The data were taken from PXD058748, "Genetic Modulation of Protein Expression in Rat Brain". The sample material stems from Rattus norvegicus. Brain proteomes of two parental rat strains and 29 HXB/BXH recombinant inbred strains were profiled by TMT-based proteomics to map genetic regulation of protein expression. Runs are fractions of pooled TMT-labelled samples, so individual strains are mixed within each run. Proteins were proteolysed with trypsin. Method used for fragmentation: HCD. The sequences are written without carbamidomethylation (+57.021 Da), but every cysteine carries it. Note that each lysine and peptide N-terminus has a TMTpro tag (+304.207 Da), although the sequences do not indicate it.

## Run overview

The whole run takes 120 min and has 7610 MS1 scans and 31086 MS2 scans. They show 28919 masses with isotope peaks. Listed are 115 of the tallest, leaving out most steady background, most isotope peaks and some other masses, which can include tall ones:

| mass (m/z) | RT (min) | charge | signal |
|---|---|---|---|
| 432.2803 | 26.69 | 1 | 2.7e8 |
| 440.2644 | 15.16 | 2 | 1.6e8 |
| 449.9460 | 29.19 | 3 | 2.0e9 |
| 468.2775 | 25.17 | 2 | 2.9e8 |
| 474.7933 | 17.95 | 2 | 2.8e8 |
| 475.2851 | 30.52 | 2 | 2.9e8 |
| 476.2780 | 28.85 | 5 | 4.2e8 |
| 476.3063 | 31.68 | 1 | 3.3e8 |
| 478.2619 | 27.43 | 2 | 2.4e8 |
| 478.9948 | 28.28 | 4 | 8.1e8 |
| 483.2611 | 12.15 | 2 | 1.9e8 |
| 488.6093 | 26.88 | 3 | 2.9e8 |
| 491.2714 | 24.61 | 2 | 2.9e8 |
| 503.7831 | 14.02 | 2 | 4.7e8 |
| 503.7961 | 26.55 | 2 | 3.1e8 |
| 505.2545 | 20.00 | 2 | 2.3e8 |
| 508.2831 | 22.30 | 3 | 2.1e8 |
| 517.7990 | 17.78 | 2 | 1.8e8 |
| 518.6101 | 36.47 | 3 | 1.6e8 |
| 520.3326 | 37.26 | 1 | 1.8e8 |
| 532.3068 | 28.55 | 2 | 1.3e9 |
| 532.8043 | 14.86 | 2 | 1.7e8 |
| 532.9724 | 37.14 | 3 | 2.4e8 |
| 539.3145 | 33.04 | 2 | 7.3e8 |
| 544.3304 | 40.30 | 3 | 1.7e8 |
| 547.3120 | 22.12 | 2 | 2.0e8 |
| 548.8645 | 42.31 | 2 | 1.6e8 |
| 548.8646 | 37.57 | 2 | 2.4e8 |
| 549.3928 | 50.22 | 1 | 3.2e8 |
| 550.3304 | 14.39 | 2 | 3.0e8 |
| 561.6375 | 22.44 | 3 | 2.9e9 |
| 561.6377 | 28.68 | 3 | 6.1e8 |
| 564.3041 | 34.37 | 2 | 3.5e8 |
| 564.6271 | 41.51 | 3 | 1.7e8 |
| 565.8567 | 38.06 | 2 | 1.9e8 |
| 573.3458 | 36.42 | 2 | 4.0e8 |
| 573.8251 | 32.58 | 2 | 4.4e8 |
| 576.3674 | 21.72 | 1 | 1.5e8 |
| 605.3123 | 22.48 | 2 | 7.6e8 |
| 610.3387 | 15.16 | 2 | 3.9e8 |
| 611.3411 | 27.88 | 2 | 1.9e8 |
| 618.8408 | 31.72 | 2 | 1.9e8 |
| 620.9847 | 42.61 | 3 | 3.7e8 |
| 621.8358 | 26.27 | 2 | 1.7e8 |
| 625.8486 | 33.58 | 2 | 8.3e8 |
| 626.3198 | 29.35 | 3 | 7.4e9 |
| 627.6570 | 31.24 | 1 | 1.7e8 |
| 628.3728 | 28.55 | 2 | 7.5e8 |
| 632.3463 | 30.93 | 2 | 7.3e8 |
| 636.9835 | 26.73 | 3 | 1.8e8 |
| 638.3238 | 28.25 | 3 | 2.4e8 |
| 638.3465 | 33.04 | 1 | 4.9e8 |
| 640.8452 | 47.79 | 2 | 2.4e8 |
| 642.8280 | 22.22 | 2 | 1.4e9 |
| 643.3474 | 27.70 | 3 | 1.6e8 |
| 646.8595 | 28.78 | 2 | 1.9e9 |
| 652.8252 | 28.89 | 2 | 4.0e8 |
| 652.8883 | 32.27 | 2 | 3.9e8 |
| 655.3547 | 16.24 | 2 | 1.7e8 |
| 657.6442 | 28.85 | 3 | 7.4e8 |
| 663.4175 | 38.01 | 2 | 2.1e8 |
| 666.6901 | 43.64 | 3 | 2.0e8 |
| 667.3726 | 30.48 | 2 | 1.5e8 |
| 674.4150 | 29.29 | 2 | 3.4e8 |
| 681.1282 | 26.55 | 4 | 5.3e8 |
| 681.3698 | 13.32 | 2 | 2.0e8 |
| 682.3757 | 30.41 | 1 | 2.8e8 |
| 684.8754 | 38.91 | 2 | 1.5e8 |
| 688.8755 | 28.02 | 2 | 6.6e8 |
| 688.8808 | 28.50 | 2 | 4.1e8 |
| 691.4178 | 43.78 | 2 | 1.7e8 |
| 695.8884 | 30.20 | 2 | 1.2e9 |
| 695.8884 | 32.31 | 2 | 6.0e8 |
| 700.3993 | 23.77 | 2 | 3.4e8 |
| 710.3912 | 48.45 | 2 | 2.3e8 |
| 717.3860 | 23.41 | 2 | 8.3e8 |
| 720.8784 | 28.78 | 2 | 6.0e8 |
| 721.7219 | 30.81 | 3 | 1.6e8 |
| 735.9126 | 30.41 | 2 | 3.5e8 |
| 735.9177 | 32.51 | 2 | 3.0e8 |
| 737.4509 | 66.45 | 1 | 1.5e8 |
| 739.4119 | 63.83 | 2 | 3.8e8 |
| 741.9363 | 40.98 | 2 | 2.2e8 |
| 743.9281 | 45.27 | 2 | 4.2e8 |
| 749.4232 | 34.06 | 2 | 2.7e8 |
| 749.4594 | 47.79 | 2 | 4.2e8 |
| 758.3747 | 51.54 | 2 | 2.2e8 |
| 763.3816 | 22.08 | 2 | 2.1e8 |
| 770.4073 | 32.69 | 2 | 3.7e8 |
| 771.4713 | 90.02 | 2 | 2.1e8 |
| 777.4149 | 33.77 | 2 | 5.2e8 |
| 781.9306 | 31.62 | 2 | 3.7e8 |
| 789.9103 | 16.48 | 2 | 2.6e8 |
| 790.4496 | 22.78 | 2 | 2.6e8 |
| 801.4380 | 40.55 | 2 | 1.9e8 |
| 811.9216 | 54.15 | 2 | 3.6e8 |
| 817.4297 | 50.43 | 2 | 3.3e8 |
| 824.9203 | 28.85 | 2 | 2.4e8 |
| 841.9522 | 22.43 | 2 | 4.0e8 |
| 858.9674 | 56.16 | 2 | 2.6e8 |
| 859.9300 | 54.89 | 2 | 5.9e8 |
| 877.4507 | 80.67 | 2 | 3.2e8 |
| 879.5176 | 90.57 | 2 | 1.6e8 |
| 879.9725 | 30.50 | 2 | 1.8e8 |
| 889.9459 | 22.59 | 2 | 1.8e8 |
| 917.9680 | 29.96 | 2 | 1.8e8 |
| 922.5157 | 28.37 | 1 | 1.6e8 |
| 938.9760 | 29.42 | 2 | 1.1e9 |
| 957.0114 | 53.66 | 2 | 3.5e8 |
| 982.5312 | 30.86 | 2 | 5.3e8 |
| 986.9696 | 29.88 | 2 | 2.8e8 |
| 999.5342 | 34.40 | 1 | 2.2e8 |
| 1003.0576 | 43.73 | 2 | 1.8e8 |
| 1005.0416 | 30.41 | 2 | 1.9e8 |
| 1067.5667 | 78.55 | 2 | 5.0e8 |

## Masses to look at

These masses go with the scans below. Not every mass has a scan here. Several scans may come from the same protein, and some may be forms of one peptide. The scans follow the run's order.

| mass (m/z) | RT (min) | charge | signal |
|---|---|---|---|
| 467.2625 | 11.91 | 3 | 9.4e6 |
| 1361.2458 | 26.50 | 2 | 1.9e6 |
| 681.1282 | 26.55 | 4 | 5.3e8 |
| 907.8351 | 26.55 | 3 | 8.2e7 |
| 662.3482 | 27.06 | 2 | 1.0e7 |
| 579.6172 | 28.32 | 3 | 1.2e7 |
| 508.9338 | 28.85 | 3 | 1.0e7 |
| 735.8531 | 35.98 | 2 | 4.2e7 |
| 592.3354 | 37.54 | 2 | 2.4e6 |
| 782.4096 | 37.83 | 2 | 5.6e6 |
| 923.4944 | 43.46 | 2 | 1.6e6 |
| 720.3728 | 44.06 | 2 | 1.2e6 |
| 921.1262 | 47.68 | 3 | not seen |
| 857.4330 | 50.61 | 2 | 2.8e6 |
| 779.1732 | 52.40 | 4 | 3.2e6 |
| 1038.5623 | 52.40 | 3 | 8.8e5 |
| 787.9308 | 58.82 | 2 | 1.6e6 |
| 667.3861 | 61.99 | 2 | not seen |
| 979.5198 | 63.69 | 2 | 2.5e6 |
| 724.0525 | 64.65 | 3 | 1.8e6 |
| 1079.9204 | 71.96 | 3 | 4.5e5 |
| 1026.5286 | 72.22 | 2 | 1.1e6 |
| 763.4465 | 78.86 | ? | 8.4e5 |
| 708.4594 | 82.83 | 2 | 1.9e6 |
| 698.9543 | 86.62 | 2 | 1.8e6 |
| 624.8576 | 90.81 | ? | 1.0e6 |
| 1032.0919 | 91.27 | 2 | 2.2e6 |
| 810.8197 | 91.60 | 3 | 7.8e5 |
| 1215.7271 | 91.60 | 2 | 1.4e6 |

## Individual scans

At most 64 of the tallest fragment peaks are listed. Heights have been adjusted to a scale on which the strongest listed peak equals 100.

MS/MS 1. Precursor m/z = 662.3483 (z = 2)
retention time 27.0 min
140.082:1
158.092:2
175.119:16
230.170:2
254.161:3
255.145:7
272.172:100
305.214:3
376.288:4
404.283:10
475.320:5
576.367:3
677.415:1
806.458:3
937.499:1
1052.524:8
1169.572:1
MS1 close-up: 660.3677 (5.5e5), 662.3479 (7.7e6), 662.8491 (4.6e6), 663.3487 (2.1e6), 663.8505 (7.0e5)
Peptide matches:
* VATTEMDPR (almost certain)
Peak labels:
272.172 y2
175.119 y1
404.283 b1
1052.524 b7
255.145 y2-NH3
475.320 b2
376.288 a1
254.161 y2-H2O
576.367 b3
305.214 intact tag
806.458 b5
158.092 y1-NH3
677.415 b4
937.499 b6

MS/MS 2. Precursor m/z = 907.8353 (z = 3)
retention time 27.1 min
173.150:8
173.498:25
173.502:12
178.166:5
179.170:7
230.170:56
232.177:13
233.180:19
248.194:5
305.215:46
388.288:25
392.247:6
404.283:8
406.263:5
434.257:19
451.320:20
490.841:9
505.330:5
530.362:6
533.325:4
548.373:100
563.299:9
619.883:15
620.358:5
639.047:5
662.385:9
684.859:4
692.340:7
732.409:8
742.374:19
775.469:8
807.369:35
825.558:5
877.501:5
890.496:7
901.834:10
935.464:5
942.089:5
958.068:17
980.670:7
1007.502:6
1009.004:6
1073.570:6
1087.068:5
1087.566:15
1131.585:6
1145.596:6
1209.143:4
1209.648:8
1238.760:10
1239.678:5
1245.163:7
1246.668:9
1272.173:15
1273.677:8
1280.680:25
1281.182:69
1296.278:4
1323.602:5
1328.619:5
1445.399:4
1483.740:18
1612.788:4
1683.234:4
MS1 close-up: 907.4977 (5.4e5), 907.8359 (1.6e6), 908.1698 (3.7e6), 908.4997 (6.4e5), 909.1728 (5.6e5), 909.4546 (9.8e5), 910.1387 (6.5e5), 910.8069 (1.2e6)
Peptide matches:
* EEEDKEDEEKPK (almost certain)
Peak labels:
548.373 y2
305.215 intact tag
807.369 b4
451.320 y1
742.374 b7++
434.257 b1
1483.740 b7
958.068 y8++
1087.566 b10++
619.883 y5++
1238.760 y5
901.834 p-H2O+++
563.299 b2
490.841 y3++
980.670 y3
692.340 b3
530.362 y2-H2O
406.263 a1
1239.678 b5
684.859 b6++
1612.788 b8

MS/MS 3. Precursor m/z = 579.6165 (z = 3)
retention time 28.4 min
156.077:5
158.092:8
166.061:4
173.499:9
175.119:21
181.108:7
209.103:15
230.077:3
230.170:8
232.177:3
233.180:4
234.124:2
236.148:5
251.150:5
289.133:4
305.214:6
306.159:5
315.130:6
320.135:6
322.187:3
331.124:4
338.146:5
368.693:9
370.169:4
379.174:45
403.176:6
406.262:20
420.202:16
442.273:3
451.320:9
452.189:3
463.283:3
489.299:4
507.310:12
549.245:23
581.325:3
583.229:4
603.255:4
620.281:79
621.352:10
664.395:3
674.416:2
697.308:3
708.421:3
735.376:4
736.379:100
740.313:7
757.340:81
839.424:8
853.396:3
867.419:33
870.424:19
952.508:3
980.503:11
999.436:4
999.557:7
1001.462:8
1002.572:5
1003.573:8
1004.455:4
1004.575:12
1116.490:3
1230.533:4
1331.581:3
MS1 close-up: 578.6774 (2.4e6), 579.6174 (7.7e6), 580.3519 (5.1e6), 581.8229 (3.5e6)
Peptide matches:
* TTNDMIHAENMR (almost certain)
Peak labels:
736.379 b4
757.340 y6
620.281 y5
379.174 y6++
867.419 b5
549.245 y4
175.119 y1
406.262 b1
870.424 y7
420.202 y3
209.103 internal-HA
507.310 b2
980.503 b6
621.352 b3
1001.462 y8
839.424 a5
158.092 y1-NH3
181.108 internal-HA-CO
740.313 y6-NH3
403.176 y3-NH3
320.135 internal-HAE-H2O
305.214 intact tag
315.130 internal-AEN
306.159 y2
338.146 internal-HAE
251.150 internal-IH
331.124 internal-TND
289.133 y2-NH3
603.255 y5-NH3
1230.533 y10
489.299 b2-H2O
370.169 y6-H2O++
452.189 internal-HAEN
1116.490 y9
1331.581 y11
853.396 y7-NH3
230.077 internal-ND
322.187 internal-IHA
952.508 a6

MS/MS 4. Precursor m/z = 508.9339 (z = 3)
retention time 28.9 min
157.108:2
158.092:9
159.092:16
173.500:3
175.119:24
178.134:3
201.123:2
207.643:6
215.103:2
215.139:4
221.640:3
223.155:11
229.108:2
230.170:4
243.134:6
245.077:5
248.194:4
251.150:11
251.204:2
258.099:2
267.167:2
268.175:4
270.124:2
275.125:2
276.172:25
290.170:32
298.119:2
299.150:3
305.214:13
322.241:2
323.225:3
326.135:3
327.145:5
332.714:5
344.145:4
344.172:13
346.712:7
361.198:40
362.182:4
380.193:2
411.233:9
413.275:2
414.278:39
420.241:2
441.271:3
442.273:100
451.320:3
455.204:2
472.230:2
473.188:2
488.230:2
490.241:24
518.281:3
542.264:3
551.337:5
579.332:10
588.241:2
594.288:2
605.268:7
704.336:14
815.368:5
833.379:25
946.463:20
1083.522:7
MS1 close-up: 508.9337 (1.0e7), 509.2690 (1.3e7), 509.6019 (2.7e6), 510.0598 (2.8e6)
Peptide matches:
* HHLEVDEWR (almost certain)
Peak labels:
442.273 b1
361.198 y2
414.278 a1
290.170 b2++
833.379 y6
490.241 y3
175.119 y1
946.463 y7
159.092 imm(W)
704.336 y5
344.172 y2-NH3
305.214 intact tag
223.155 internal-HL-CO
251.150 internal-HL
579.332 b2
158.092 y1-NH3
411.233 b4++
346.712 b3++
605.268 y4
1083.522 y8
243.134 internal-LE
551.337 a2
815.368 y6-H2O
245.077 internal-DE
344.145 internal-EVD
362.182 internal-HLE-H2O
215.139 internal-LE-CO
518.281 b6++
326.135 internal-EVD-H2O
221.640 b1++
542.264 y8++
472.230 y3-H2O
588.241 y4-NH3
380.193 internal-HLE
473.188 internal-EVDE
157.108 y1-H2O
215.103 internal-VD

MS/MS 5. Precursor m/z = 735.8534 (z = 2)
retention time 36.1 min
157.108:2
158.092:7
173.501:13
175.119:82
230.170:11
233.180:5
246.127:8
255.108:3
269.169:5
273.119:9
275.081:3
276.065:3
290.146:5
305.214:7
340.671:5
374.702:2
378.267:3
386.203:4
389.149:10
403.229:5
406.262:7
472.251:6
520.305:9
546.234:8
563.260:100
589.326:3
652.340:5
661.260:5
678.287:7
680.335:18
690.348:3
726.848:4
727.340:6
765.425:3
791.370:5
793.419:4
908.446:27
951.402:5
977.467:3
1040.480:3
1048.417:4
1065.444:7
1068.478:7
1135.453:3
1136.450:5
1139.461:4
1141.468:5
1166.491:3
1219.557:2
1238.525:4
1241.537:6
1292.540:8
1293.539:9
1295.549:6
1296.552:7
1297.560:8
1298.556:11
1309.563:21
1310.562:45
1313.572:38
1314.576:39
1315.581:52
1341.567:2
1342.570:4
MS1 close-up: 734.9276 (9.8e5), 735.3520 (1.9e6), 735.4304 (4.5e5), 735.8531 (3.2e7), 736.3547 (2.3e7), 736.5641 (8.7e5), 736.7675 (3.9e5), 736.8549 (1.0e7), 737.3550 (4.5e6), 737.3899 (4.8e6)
Peptide matches:
* TNCLDCLDR (almost certain)
Peak labels:
563.260 y4
175.119 y1
908.446 b5
680.335 b3
389.149 internal-CLD
273.119 y2-NH3
520.305 b2
546.234 y4-NH3
406.262 b1
158.092 y1-NH3
305.214 intact tag
1068.478 b6
678.287 y5
1065.444 y8
727.340 p-NH3++
290.146 y2
661.260 y5-NH3
403.229 y3
652.340 a3
951.402 y7
791.370 y6
793.419 b4
386.203 y3-NH3
726.848 p-H2O++
1048.417 y8-NH3
276.065 internal-DC
275.081 internal-NC
378.267 a1
765.425 a4
1040.480 a6
157.108 y1-H2O

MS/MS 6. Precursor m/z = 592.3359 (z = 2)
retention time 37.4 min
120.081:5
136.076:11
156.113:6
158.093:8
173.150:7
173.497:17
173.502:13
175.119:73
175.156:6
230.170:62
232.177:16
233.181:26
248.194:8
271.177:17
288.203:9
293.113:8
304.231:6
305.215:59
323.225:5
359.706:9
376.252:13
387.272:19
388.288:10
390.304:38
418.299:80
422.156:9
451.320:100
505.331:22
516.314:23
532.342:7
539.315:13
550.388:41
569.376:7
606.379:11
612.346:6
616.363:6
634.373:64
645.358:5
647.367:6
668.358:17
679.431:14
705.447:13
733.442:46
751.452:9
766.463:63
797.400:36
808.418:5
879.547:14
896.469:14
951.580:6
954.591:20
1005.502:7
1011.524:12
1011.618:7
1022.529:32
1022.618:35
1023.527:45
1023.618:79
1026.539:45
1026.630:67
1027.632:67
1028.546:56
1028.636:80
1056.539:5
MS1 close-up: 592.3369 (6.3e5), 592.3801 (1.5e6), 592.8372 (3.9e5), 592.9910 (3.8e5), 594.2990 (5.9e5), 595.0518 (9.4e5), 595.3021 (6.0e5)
Peptide matches:
* YAEEVIR (more likely than not)
Peak labels:
175.119 y1
305.215 intact tag
797.400 b4
516.314 y4
387.272 y3
668.358 b3
271.177 y2-NH3
896.469 b5
539.315 b2
136.076 imm(Y)
288.203 y2
158.093 y1-NH3
645.358 y5

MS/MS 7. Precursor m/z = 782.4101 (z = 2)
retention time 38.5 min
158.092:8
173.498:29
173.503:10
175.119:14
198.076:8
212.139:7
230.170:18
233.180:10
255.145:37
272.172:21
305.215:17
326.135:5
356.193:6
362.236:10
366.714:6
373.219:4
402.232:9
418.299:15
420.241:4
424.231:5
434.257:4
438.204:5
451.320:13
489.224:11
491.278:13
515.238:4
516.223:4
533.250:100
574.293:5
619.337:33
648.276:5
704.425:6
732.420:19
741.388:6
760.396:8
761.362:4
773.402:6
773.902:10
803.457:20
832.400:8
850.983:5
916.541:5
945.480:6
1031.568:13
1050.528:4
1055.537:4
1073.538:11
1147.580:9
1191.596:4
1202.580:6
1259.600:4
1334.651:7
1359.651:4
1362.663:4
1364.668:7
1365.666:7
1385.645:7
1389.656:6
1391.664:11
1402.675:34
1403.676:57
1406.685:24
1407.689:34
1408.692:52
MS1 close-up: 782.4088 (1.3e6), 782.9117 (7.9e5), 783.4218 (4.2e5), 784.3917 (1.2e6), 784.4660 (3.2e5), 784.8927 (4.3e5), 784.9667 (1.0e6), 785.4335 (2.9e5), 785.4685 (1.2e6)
Peptide matches:
* GEQIALDCTPR (almost certain)
Peak labels:
533.250 y4
255.145 y2-NH3
619.337 b3
272.172 y2
803.457 b5
732.420 b4
305.215 intact tag
175.119 y1
491.278 b2
1031.568 b7
1073.538 y9
362.236 b1
773.902 p-NH3++
158.092 y1-NH3
832.400 y7
945.480 y8
704.425 a4
773.402 p-H2O++
356.193 y3-NH3
1202.580 y10
648.276 y5
916.541 b6
373.219 y3
515.238 y4-H2O
1055.537 y9-H2O
516.223 y4-NH3
761.362 y6
1191.596 b8

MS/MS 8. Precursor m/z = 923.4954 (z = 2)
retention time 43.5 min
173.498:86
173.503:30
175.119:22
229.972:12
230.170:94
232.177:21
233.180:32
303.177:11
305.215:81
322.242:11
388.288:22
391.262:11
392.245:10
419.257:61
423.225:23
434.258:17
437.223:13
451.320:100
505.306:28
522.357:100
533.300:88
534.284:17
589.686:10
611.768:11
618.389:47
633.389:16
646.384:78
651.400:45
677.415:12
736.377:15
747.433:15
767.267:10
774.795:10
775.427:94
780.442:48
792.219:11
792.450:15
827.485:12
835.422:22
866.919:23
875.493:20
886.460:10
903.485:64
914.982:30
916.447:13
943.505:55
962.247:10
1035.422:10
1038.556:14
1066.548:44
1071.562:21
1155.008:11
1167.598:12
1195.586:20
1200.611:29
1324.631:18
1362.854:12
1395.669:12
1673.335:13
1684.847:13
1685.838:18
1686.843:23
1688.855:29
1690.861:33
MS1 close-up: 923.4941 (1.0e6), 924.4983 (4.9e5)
Peptide matches:
* NNIEQYEEAK (almost certain)
Peak labels:
522.357 y2
451.320 y1
775.427 b4
533.300 b2
305.215 intact tag
646.384 b3
903.485 b5
419.257 b1
943.505 y5
780.442 y4
618.389 a3
651.400 y3
1066.548 b6
914.982 p-NH3++
1200.611 y7
505.306 a2
1071.562 y6
1195.586 b7
875.493 a5
1324.631 b8
633.389 y3-H2O
747.433 a4
1038.556 a6
1395.669 b9
1167.598 a7
391.262 a1
886.460 b5-NH3

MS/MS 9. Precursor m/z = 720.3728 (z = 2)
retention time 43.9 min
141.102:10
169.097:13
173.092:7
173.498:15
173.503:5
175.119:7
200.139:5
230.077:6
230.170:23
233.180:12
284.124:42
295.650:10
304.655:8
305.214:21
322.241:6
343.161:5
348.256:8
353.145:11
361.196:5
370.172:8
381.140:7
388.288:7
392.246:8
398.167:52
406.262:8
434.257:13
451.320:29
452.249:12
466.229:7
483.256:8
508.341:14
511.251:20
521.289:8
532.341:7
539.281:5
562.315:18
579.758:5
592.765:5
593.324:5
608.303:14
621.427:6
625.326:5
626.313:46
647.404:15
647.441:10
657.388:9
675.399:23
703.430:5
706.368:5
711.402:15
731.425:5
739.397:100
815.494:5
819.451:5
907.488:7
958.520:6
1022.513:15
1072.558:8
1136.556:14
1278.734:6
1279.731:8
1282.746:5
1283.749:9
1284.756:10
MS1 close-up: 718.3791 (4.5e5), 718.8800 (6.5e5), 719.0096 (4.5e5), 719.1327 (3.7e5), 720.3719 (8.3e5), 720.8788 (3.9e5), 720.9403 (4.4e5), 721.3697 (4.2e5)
Peptide matches:
* M(+15.99)SSLPADNLAT (almost certain)
Peak labels:
739.397 b4
398.167 internal-PADN
626.313 b3
284.124 internal-PAD
675.399 b4-CH4SO
305.214 intact tag
511.251 internal-PADNL
562.315 b3-CH4SO
711.402 a4
1022.513 b7
1136.556 b8
608.303 b3-H2O
452.249 b1
1072.558 b8-CH4SO
173.092 y2-H2O
907.488 b6
958.520 b7-CH4SO
539.281 b2
343.161 internal-DNL

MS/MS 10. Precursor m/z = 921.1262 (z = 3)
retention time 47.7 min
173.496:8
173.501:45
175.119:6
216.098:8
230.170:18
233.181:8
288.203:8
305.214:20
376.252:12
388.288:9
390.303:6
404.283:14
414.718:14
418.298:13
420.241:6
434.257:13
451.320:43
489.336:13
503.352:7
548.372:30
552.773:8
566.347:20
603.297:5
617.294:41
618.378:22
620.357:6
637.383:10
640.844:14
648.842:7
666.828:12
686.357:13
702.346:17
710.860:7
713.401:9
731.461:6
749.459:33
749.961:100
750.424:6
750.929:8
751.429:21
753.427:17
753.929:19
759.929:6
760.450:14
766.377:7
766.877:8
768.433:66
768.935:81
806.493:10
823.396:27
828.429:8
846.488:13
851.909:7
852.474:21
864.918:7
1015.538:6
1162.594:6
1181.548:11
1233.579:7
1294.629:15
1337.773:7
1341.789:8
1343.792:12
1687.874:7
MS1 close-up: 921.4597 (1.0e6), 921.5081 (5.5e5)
Peptide matches:
* RHDDFEEVAQNTYTNADK (almost certain)
Peak labels:
451.320 y1
617.294 b7++
823.396 b11++
751.429 y4
852.474 y5
305.214 intact tag
566.347 y2
702.346 b9++
414.718 b4++
666.828 b8++
637.383 y3
713.401 b3
552.773 b6++
828.429 b4
766.877 b10++ iso1
864.918 b12-H2O++
766.377 b10++
1233.579 b7
1015.538 y6
620.357 y3-NH3

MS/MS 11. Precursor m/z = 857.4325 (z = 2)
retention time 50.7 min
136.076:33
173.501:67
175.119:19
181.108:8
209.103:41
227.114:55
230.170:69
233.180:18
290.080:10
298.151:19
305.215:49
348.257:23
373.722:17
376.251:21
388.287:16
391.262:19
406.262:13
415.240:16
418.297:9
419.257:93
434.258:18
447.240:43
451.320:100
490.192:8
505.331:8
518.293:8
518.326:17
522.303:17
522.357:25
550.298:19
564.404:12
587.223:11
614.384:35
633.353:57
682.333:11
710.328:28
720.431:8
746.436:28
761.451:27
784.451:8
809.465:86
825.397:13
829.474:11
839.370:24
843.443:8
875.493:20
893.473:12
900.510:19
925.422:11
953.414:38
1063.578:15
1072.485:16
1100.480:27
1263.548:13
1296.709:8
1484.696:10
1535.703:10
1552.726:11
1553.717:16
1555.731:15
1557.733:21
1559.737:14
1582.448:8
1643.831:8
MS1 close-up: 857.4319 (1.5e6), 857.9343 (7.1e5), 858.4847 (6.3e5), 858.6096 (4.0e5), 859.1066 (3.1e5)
Peptide matches:
* NMCENFYK (almost certain)
Peak labels:
451.320 y1
419.257 b1
305.215 intact tag
953.414 b5
614.384 y2
136.076 imm(Y)
710.328 b3
1100.480 b6
761.451 y3
839.370 b4
875.493 y4
550.298 b2
391.262 a1
522.303 a2
1072.485 a6
1263.548 b7
925.422 a5
682.333 a3

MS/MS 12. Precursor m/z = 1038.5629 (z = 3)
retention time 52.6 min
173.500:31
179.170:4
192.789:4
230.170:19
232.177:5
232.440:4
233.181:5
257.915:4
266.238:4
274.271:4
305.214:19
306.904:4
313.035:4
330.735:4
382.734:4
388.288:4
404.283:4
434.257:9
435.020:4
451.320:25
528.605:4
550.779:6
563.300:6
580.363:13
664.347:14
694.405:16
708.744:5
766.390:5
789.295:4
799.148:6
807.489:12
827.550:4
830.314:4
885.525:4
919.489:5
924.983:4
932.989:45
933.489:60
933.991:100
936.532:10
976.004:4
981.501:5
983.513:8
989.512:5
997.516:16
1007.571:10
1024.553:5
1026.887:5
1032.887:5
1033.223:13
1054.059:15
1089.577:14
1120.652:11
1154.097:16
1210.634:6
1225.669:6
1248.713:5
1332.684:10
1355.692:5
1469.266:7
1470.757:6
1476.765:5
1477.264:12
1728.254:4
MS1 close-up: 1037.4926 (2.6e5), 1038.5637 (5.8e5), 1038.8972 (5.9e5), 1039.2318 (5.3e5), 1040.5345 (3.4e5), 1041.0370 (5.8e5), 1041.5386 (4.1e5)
Peptide matches:
* EETPGQRPVVTETHQLAELNEK (almost certain)
Peak labels:
933.991 b14++ iso1
933.489 b14++
451.320 y1
305.214 intact tag
694.405 y3
997.516 b15++
1154.097 b18++
1054.059 b16++
664.347 b3
1089.577 b17++
580.363 y2
1033.223 p-NH3+++ iso1
807.489 y4
1120.652 y7
936.532 y5
1007.571 y6
434.257 b1
1225.669 y19++
563.300 b2
1210.634 b19++
1248.713 y8
1032.887 p-NH3+++
924.983 b14-NH3++

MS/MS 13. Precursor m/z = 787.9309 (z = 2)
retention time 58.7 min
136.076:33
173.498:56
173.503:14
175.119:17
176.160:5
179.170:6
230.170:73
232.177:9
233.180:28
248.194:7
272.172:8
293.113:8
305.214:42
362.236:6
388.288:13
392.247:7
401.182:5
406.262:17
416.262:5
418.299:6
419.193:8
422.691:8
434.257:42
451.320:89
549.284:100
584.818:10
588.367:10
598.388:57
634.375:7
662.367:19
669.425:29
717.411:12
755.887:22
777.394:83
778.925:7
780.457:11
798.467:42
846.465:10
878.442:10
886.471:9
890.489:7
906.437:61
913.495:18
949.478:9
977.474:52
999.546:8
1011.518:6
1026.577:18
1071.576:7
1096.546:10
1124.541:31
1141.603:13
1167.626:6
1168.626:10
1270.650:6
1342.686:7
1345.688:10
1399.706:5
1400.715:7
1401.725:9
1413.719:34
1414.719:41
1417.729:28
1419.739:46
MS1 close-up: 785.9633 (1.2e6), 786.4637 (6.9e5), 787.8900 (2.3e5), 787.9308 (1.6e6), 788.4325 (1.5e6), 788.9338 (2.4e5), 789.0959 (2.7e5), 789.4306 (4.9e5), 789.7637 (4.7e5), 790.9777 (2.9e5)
Peptide matches:
* EDLDEAFK (almost certain)
Peak labels:
549.284 b2
451.320 y1
777.394 b4
906.437 b5
598.388 y2
977.474 b6
798.467 y4
434.257 b1
305.214 intact tag
1124.541 b7
669.425 y3
662.367 b3
1026.577 y6
913.495 y5
406.262 a1
1141.603 y7
780.457 y4-H2O
878.442 a5
1096.546 a7
949.478 a6
778.925 p-H2O++
634.375 a3

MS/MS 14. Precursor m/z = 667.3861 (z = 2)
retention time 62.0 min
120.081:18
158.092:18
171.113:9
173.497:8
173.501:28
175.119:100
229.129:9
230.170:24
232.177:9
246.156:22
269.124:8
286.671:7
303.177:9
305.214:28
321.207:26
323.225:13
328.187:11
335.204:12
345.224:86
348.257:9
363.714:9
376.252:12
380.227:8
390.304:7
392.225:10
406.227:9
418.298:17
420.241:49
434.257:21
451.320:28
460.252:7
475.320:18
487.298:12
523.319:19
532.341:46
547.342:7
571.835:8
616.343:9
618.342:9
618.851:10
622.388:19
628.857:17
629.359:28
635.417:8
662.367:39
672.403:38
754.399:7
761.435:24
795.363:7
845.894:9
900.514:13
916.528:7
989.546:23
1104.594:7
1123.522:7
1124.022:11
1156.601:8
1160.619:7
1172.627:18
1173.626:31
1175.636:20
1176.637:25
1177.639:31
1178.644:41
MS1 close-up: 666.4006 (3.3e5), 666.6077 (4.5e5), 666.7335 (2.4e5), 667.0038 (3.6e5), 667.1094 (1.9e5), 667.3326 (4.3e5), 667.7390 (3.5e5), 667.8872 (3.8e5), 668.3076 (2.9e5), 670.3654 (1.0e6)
Peptide matches:
* EIDVIDVAR (almost certain)
Peak labels:
175.119 y1
345.224 y3
662.367 b3
672.403 y6
305.214 intact tag
761.435 b4
989.546 b6
246.156 y2
434.257 b1
158.092 y1-NH3
900.514 y8
328.187 internal-IDV
229.129 y2-NH3
547.342 b2
460.252 y4

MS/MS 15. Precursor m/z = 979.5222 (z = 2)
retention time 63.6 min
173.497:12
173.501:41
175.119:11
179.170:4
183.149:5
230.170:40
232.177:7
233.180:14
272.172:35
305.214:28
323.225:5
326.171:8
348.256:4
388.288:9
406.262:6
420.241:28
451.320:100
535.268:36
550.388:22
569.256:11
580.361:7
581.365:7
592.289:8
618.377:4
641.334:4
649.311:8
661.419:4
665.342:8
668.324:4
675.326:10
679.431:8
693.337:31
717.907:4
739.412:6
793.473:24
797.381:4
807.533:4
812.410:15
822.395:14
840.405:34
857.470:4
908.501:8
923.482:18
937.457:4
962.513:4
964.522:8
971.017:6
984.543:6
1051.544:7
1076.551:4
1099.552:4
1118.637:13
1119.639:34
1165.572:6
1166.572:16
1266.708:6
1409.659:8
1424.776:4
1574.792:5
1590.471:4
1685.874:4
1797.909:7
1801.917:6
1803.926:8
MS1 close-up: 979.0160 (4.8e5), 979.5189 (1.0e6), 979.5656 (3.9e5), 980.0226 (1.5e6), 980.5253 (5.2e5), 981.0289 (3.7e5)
Peptide matches:
* DDGTFPLDNEVK (almost certain)
Peak labels:
451.320 y1
535.268 b2
840.405 b5
693.337 b4
420.241 b1
305.214 intact tag
793.473 y4
550.388 y2
812.410 a5
822.395 b5-H2O
1118.637 y7
569.256 internal-PLDNE
675.326 b4-H2O
665.342 a4
592.289 b3
908.501 y5
326.171 internal-PLD
679.431 y3
971.017 p-NH3++
1165.572 b8
668.324 internal-PLDNEV
937.457 b6
661.419 y3-H2O

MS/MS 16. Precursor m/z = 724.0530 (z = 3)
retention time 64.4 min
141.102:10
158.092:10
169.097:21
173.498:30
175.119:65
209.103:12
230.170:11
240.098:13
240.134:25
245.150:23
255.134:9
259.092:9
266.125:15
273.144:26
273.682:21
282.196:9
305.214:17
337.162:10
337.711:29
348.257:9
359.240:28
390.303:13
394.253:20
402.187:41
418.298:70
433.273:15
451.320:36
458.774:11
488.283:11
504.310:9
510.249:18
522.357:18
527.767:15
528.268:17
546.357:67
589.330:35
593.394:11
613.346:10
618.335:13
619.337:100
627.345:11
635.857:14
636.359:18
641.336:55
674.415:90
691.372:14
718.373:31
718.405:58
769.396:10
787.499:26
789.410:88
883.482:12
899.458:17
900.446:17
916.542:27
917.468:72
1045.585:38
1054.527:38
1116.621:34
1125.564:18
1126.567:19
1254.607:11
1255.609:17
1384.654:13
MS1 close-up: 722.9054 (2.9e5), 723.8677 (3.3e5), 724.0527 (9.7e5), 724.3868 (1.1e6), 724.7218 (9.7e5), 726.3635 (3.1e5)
Peptide matches:
* LQQLEEAHQAETEALR (almost certain)
Peak labels:
674.415 b3
789.410 y7
917.468 y8
418.298 b1
546.357 b2
175.119 y1
1054.527 y9
1045.585 b6
589.330 y5
1116.621 b7
718.373 y6
359.240 y3
916.542 b5
787.499 b4
1126.567 y10 iso1
1125.564 y10
305.214 intact tag
528.268 y9++ iso1
900.446 y8-NH3
899.458 y8-H2O
1255.609 y11 iso1
527.767 y9++
266.125 internal-HQ
691.372 b9++
390.303 a1
618.335 b8-H2O++
209.103 internal-AH
1254.607 y11
627.345 b8++
488.283 y4
158.092 y1-NH3
337.162 internal-AHQ
259.092 internal-EE

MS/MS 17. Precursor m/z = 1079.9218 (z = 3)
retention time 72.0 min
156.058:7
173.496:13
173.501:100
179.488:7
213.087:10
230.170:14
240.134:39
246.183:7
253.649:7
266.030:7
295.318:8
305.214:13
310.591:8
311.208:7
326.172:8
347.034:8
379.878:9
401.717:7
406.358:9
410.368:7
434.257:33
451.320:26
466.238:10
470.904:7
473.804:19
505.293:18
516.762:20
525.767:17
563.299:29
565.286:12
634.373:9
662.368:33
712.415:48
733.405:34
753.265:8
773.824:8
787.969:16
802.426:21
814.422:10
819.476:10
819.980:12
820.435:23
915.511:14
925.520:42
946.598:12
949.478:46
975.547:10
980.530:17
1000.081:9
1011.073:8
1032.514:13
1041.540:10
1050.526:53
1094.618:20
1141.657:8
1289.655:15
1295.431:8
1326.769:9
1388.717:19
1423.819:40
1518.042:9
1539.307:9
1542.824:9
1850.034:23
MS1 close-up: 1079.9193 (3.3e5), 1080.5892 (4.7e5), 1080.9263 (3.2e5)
Peptide matches:
* EEVASETPAAVPDITPPAPDRPIEK (almost certain)
Peak labels:
1050.526 b7
712.415 y10++
949.478 b6
925.520 y14++
1423.819 y10
240.134 internal-PAA
733.405 b4
662.368 b3
434.257 b1
563.299 b2
451.320 y1
820.435 b5
1850.034 y14
802.426 b5-H2O
1094.618 y18++
473.804 y5++
1388.717 b11
1289.655 b10
305.214 intact tag
1032.514 b7-H2O
946.598 y5
819.980 y12++ iso1
213.087 internal-PD
466.238 internal-PDRP
819.476 y12++
1326.769 y9
634.373 a3
1141.657 y7-NH3
326.172 internal-PDI

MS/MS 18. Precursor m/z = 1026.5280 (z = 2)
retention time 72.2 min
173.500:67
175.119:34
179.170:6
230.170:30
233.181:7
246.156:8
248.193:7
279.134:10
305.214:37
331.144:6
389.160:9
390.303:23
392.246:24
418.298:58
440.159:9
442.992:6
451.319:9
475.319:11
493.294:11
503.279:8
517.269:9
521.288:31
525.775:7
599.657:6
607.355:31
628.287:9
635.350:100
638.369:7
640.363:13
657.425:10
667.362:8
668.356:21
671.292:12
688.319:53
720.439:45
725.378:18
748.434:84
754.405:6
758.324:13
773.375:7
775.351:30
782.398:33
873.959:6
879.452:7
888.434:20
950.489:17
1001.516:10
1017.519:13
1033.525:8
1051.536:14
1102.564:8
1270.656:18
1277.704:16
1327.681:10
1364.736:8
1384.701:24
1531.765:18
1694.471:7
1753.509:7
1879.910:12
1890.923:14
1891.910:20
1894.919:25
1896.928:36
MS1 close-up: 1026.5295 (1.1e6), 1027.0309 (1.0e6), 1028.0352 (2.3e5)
Peptide matches:
* SEFGGPATLLSPGGACAR (almost certain)
Peak labels:
688.319 y7
305.214 intact tag
175.119 y1
782.398 b5
521.288 b2
775.351 y8
392.246 b1
1384.701 y15
668.356 b3
888.434 y9
1270.656 y13
725.378 b4
1531.765 y16
950.489 b7
1277.704 b10
1051.536 b8
758.324 y8-NH3
640.363 a3
1017.519 p-H2O++
671.292 y7-NH3
493.294 a2
1001.516 y10
1327.681 y14
389.160 y3-NH3
1102.564 y11
246.156 y2
1364.736 b11
1033.525 b8-H2O
503.279 b2-H2O
879.452 b6
754.405 a5

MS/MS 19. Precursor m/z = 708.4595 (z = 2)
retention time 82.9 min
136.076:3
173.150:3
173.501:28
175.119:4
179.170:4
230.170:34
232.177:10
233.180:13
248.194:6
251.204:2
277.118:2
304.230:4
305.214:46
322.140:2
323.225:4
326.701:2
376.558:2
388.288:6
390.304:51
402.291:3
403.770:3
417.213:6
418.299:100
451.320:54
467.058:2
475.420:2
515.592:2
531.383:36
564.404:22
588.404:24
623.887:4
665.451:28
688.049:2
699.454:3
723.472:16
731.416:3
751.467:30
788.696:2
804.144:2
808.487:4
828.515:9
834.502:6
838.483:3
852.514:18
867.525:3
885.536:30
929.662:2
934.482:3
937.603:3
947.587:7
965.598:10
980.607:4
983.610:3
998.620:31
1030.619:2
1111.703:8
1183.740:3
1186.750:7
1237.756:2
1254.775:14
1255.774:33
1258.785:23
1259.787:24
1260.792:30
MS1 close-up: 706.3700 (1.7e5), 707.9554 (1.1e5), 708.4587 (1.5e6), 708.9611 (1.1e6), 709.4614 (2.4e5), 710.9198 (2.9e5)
Peptide matches:
* ILGYTLK (almost certain)
Peak labels:
418.299 b1
451.320 y1
390.304 a1
305.214 intact tag
531.383 b2
998.620 y6
751.467 b4
885.536 y5
665.451 y3
588.404 b3
564.404 y2
852.514 b5
723.472 a4
965.598 b6
828.515 y4
947.587 b6-H2O
834.502 b5-H2O
980.607 y6-H2O
136.076 imm(Y)
699.454 p-H2O++
867.525 y5-H2O
937.603 a6
322.140 internal-GYT

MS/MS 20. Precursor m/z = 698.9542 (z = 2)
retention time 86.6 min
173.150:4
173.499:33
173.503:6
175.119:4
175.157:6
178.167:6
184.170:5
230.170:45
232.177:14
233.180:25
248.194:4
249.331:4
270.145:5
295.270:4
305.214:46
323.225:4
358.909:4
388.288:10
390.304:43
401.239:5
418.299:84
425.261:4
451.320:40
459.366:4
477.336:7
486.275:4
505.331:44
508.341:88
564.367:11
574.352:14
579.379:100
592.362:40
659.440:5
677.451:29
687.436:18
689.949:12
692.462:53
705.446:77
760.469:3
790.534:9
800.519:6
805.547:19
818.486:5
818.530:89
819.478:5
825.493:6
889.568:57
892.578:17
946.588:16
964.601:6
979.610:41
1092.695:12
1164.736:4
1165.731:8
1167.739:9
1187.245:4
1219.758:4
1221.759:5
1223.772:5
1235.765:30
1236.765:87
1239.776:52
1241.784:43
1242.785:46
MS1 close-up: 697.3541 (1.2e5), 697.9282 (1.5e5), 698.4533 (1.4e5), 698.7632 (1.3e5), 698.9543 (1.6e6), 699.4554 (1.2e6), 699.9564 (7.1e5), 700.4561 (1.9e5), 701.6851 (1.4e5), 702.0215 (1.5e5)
Peptide matches:
* ISSIIQK (more likely than not)
* LSSILQK (less likely)
* LSSLLQK (less likely)
Leucine and isoleucine cannot be told apart here.
Peak labels (first sequence):
579.379 y2
818.530 b5
418.299 b1
705.446 b4
692.462 y3
305.214 intact tag
505.331 b2
390.304 a1
979.610 y6
451.320 y1
592.362 b3
677.451 a4
805.547 y4
687.436 b4-H2O
892.578 y5
946.588 b6
574.352 b3-H2O
689.949 p-H2O++
564.367 a3
790.534 a5
477.336 a2
800.519 b5-H2O
401.239 internal-SSII

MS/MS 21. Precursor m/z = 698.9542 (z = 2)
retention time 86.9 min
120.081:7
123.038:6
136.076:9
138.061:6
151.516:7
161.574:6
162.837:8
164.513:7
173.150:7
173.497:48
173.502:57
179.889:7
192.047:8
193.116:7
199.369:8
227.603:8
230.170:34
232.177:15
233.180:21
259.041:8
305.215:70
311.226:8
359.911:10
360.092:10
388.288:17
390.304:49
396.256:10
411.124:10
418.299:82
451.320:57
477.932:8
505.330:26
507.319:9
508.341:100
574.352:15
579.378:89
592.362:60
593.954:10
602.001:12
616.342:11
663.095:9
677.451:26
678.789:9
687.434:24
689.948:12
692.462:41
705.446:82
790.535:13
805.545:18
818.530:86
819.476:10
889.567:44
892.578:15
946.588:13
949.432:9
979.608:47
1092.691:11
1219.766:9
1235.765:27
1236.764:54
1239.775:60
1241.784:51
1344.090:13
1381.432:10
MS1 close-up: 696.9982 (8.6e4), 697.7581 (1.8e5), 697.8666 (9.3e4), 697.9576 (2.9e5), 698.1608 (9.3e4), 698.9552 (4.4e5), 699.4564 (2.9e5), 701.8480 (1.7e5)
Peptide matches:
* ISSIIQK (more likely than not)
* LSSILQK (less likely)
* LSSLLQK (less likely)
Leucine and isoleucine cannot be told apart here.
Peak labels (first sequence):
579.378 y2
818.530 b5
705.446 b4
418.299 b1
305.215 intact tag
592.362 b3
451.320 y1
390.304 a1
979.608 y6
692.462 y3
505.330 b2
677.451 a4
687.434 b4-H2O
805.545 y4
892.578 y5
574.352 b3-H2O
946.588 b6
790.535 a5
689.948 p-H2O++

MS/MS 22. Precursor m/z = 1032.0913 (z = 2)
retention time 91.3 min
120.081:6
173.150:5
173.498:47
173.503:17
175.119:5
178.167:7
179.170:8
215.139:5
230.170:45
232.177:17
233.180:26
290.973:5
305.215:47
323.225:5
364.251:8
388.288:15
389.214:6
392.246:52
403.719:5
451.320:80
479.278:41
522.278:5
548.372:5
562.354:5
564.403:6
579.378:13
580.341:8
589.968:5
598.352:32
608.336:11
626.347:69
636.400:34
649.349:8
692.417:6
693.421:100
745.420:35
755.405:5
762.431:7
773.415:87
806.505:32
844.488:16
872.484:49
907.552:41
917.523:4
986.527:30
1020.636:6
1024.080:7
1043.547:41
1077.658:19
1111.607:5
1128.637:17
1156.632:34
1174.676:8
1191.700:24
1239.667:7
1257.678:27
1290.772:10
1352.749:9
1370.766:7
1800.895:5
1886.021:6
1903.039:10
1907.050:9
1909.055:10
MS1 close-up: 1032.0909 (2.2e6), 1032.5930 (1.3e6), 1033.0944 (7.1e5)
Peptide matches:
* SSFFVNGLTLGGQK (almost certain)
Peak labels:
693.421 y4
773.415 b4
451.320 y1
626.347 b3
392.246 b1
872.484 b5
305.215 intact tag
1043.547 b7
907.552 y6
479.278 b2
745.420 a4
1156.632 b8
636.400 y3
598.352 a3
806.505 y5
986.527 b6
1257.678 b9
1191.700 y9
1077.658 y8
1128.637 a8
844.488 a5
579.378 y2
608.336 b3-H2O
1290.772 y10
1352.749 b10-H2O
1174.676 y9-NH3
364.251 a1
1239.667 b9-H2O
1370.766 b10
1020.636 y7
120.081 imm(F)
562.354 y2-NH3
215.139 internal-LT
755.405 b4-H2O

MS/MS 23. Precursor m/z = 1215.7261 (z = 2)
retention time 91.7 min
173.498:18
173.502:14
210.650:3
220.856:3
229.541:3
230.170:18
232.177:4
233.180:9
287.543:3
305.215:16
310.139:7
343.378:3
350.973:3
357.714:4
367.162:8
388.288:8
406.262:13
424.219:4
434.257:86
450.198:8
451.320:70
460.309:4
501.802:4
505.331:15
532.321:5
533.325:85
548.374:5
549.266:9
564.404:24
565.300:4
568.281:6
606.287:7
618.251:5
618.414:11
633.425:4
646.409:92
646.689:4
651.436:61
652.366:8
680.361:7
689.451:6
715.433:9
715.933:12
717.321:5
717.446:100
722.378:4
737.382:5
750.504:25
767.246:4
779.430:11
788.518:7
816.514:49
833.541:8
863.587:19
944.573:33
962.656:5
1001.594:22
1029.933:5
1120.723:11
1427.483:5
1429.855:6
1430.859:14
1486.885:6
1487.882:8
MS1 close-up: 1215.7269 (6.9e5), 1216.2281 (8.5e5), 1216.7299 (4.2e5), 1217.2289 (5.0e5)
Peptide matches:
* EVIAVQGPPDGTVLVSIK (almost certain)
Peak labels:
717.446 b4
646.409 b3
434.257 b1
533.325 b2
451.320 y1
651.436 y3
816.514 b5
944.573 b6
750.504 y4
564.404 y2
1001.594 b7
863.587 y5
305.215 intact tag
505.331 a2
406.262 a1
715.933 y11++ iso1
1120.723 y8
618.414 a3
715.433 y11++
1487.882 y12 iso1
367.162 internal-GPPD
310.139 internal-PPD
788.518 a5
1486.885 y12
1429.855 y11
689.451 a4
962.656 y6
633.425 y3-H2O

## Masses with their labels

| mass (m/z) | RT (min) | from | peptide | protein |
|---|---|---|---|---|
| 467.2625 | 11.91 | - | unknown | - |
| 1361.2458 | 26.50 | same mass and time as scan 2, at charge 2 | EEEDKEDEEKPK | Hsp90ab1 |
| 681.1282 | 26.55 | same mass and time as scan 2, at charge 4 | EEEDKEDEEKPK | Hsp90ab1 |
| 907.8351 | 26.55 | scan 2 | EEEDKEDEEKPK | Hsp90ab1 |
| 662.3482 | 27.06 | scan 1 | VATTEMDPR | Epm2aip1 |
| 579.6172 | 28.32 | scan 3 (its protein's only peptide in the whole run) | TTNDMIHAENMR | Msn (rests on one peptide) |
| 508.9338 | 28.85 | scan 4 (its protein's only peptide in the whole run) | HHLEVDEWR | Rusf1 (rests on one peptide) |
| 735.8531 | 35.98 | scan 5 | TNCLDCLDR | Synj1 |
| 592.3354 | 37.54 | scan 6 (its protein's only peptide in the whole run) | YAEEVIR (uncertain) | Hdhd5, if the peptide is right (rests on one peptide) |
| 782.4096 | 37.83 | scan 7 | GEQIALDCTPR | Bcam |
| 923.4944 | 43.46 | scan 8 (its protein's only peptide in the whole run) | NNIEQYEEAK | Samd9 (rests on one peptide) |
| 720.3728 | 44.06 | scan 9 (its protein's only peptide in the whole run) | M(+15.99)SSLPADNLAT | Adcyap1r1 (rests on one peptide) |
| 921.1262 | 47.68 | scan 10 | RHDDFEEVAQNTYTNADK | Kalrn |
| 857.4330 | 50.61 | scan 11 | NMCENFYK | Synj1 |
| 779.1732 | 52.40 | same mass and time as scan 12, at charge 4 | EETPGQRPVVTETHQLAELNEK | Srrm2 |
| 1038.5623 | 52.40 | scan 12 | EETPGQRPVVTETHQLAELNEK | Srrm2 |
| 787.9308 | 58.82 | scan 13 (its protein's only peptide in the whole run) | EDLDEAFK | Tns1 (rests on one peptide) |
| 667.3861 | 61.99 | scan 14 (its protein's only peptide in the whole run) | EIDVIDVAR | Phf8 (rests on one peptide) |
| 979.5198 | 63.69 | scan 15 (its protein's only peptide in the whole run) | DDGTFPLDNEVK | Deptor (rests on one peptide) |
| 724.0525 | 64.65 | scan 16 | LQQLEEAHQAETEALR | Numa1 |
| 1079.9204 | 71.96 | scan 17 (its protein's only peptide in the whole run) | EEVASETPAAVPDITPPAPDRPIEK | Casc3 (rests on one peptide) |
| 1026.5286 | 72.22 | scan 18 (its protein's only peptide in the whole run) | SEFGGPATLLSPGGACAR | Cracdl (rests on one peptide) |
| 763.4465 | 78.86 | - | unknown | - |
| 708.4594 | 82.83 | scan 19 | ILGYTLK | Kcnd2 (or a close relative) |
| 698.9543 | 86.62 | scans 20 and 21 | ISSIIQK (I or L uncertain) | Slc25a46 |
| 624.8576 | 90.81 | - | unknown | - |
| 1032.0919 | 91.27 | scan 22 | SSFFVNGLTLGGQK | Pfn1 |
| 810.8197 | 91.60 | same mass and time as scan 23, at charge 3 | EVIAVQGPPDGTVLVSIK | Synj1 |
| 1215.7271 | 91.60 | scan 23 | EVIAVQGPPDGTVLVSIK | Synj1 |

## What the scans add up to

- Scans 5, 11 and 23: 3 peptides of Synaptojanin-1 (Synj1, Q62910). These scans cover residues 381-389, 519-526 and 884-901 of its 1574 residues.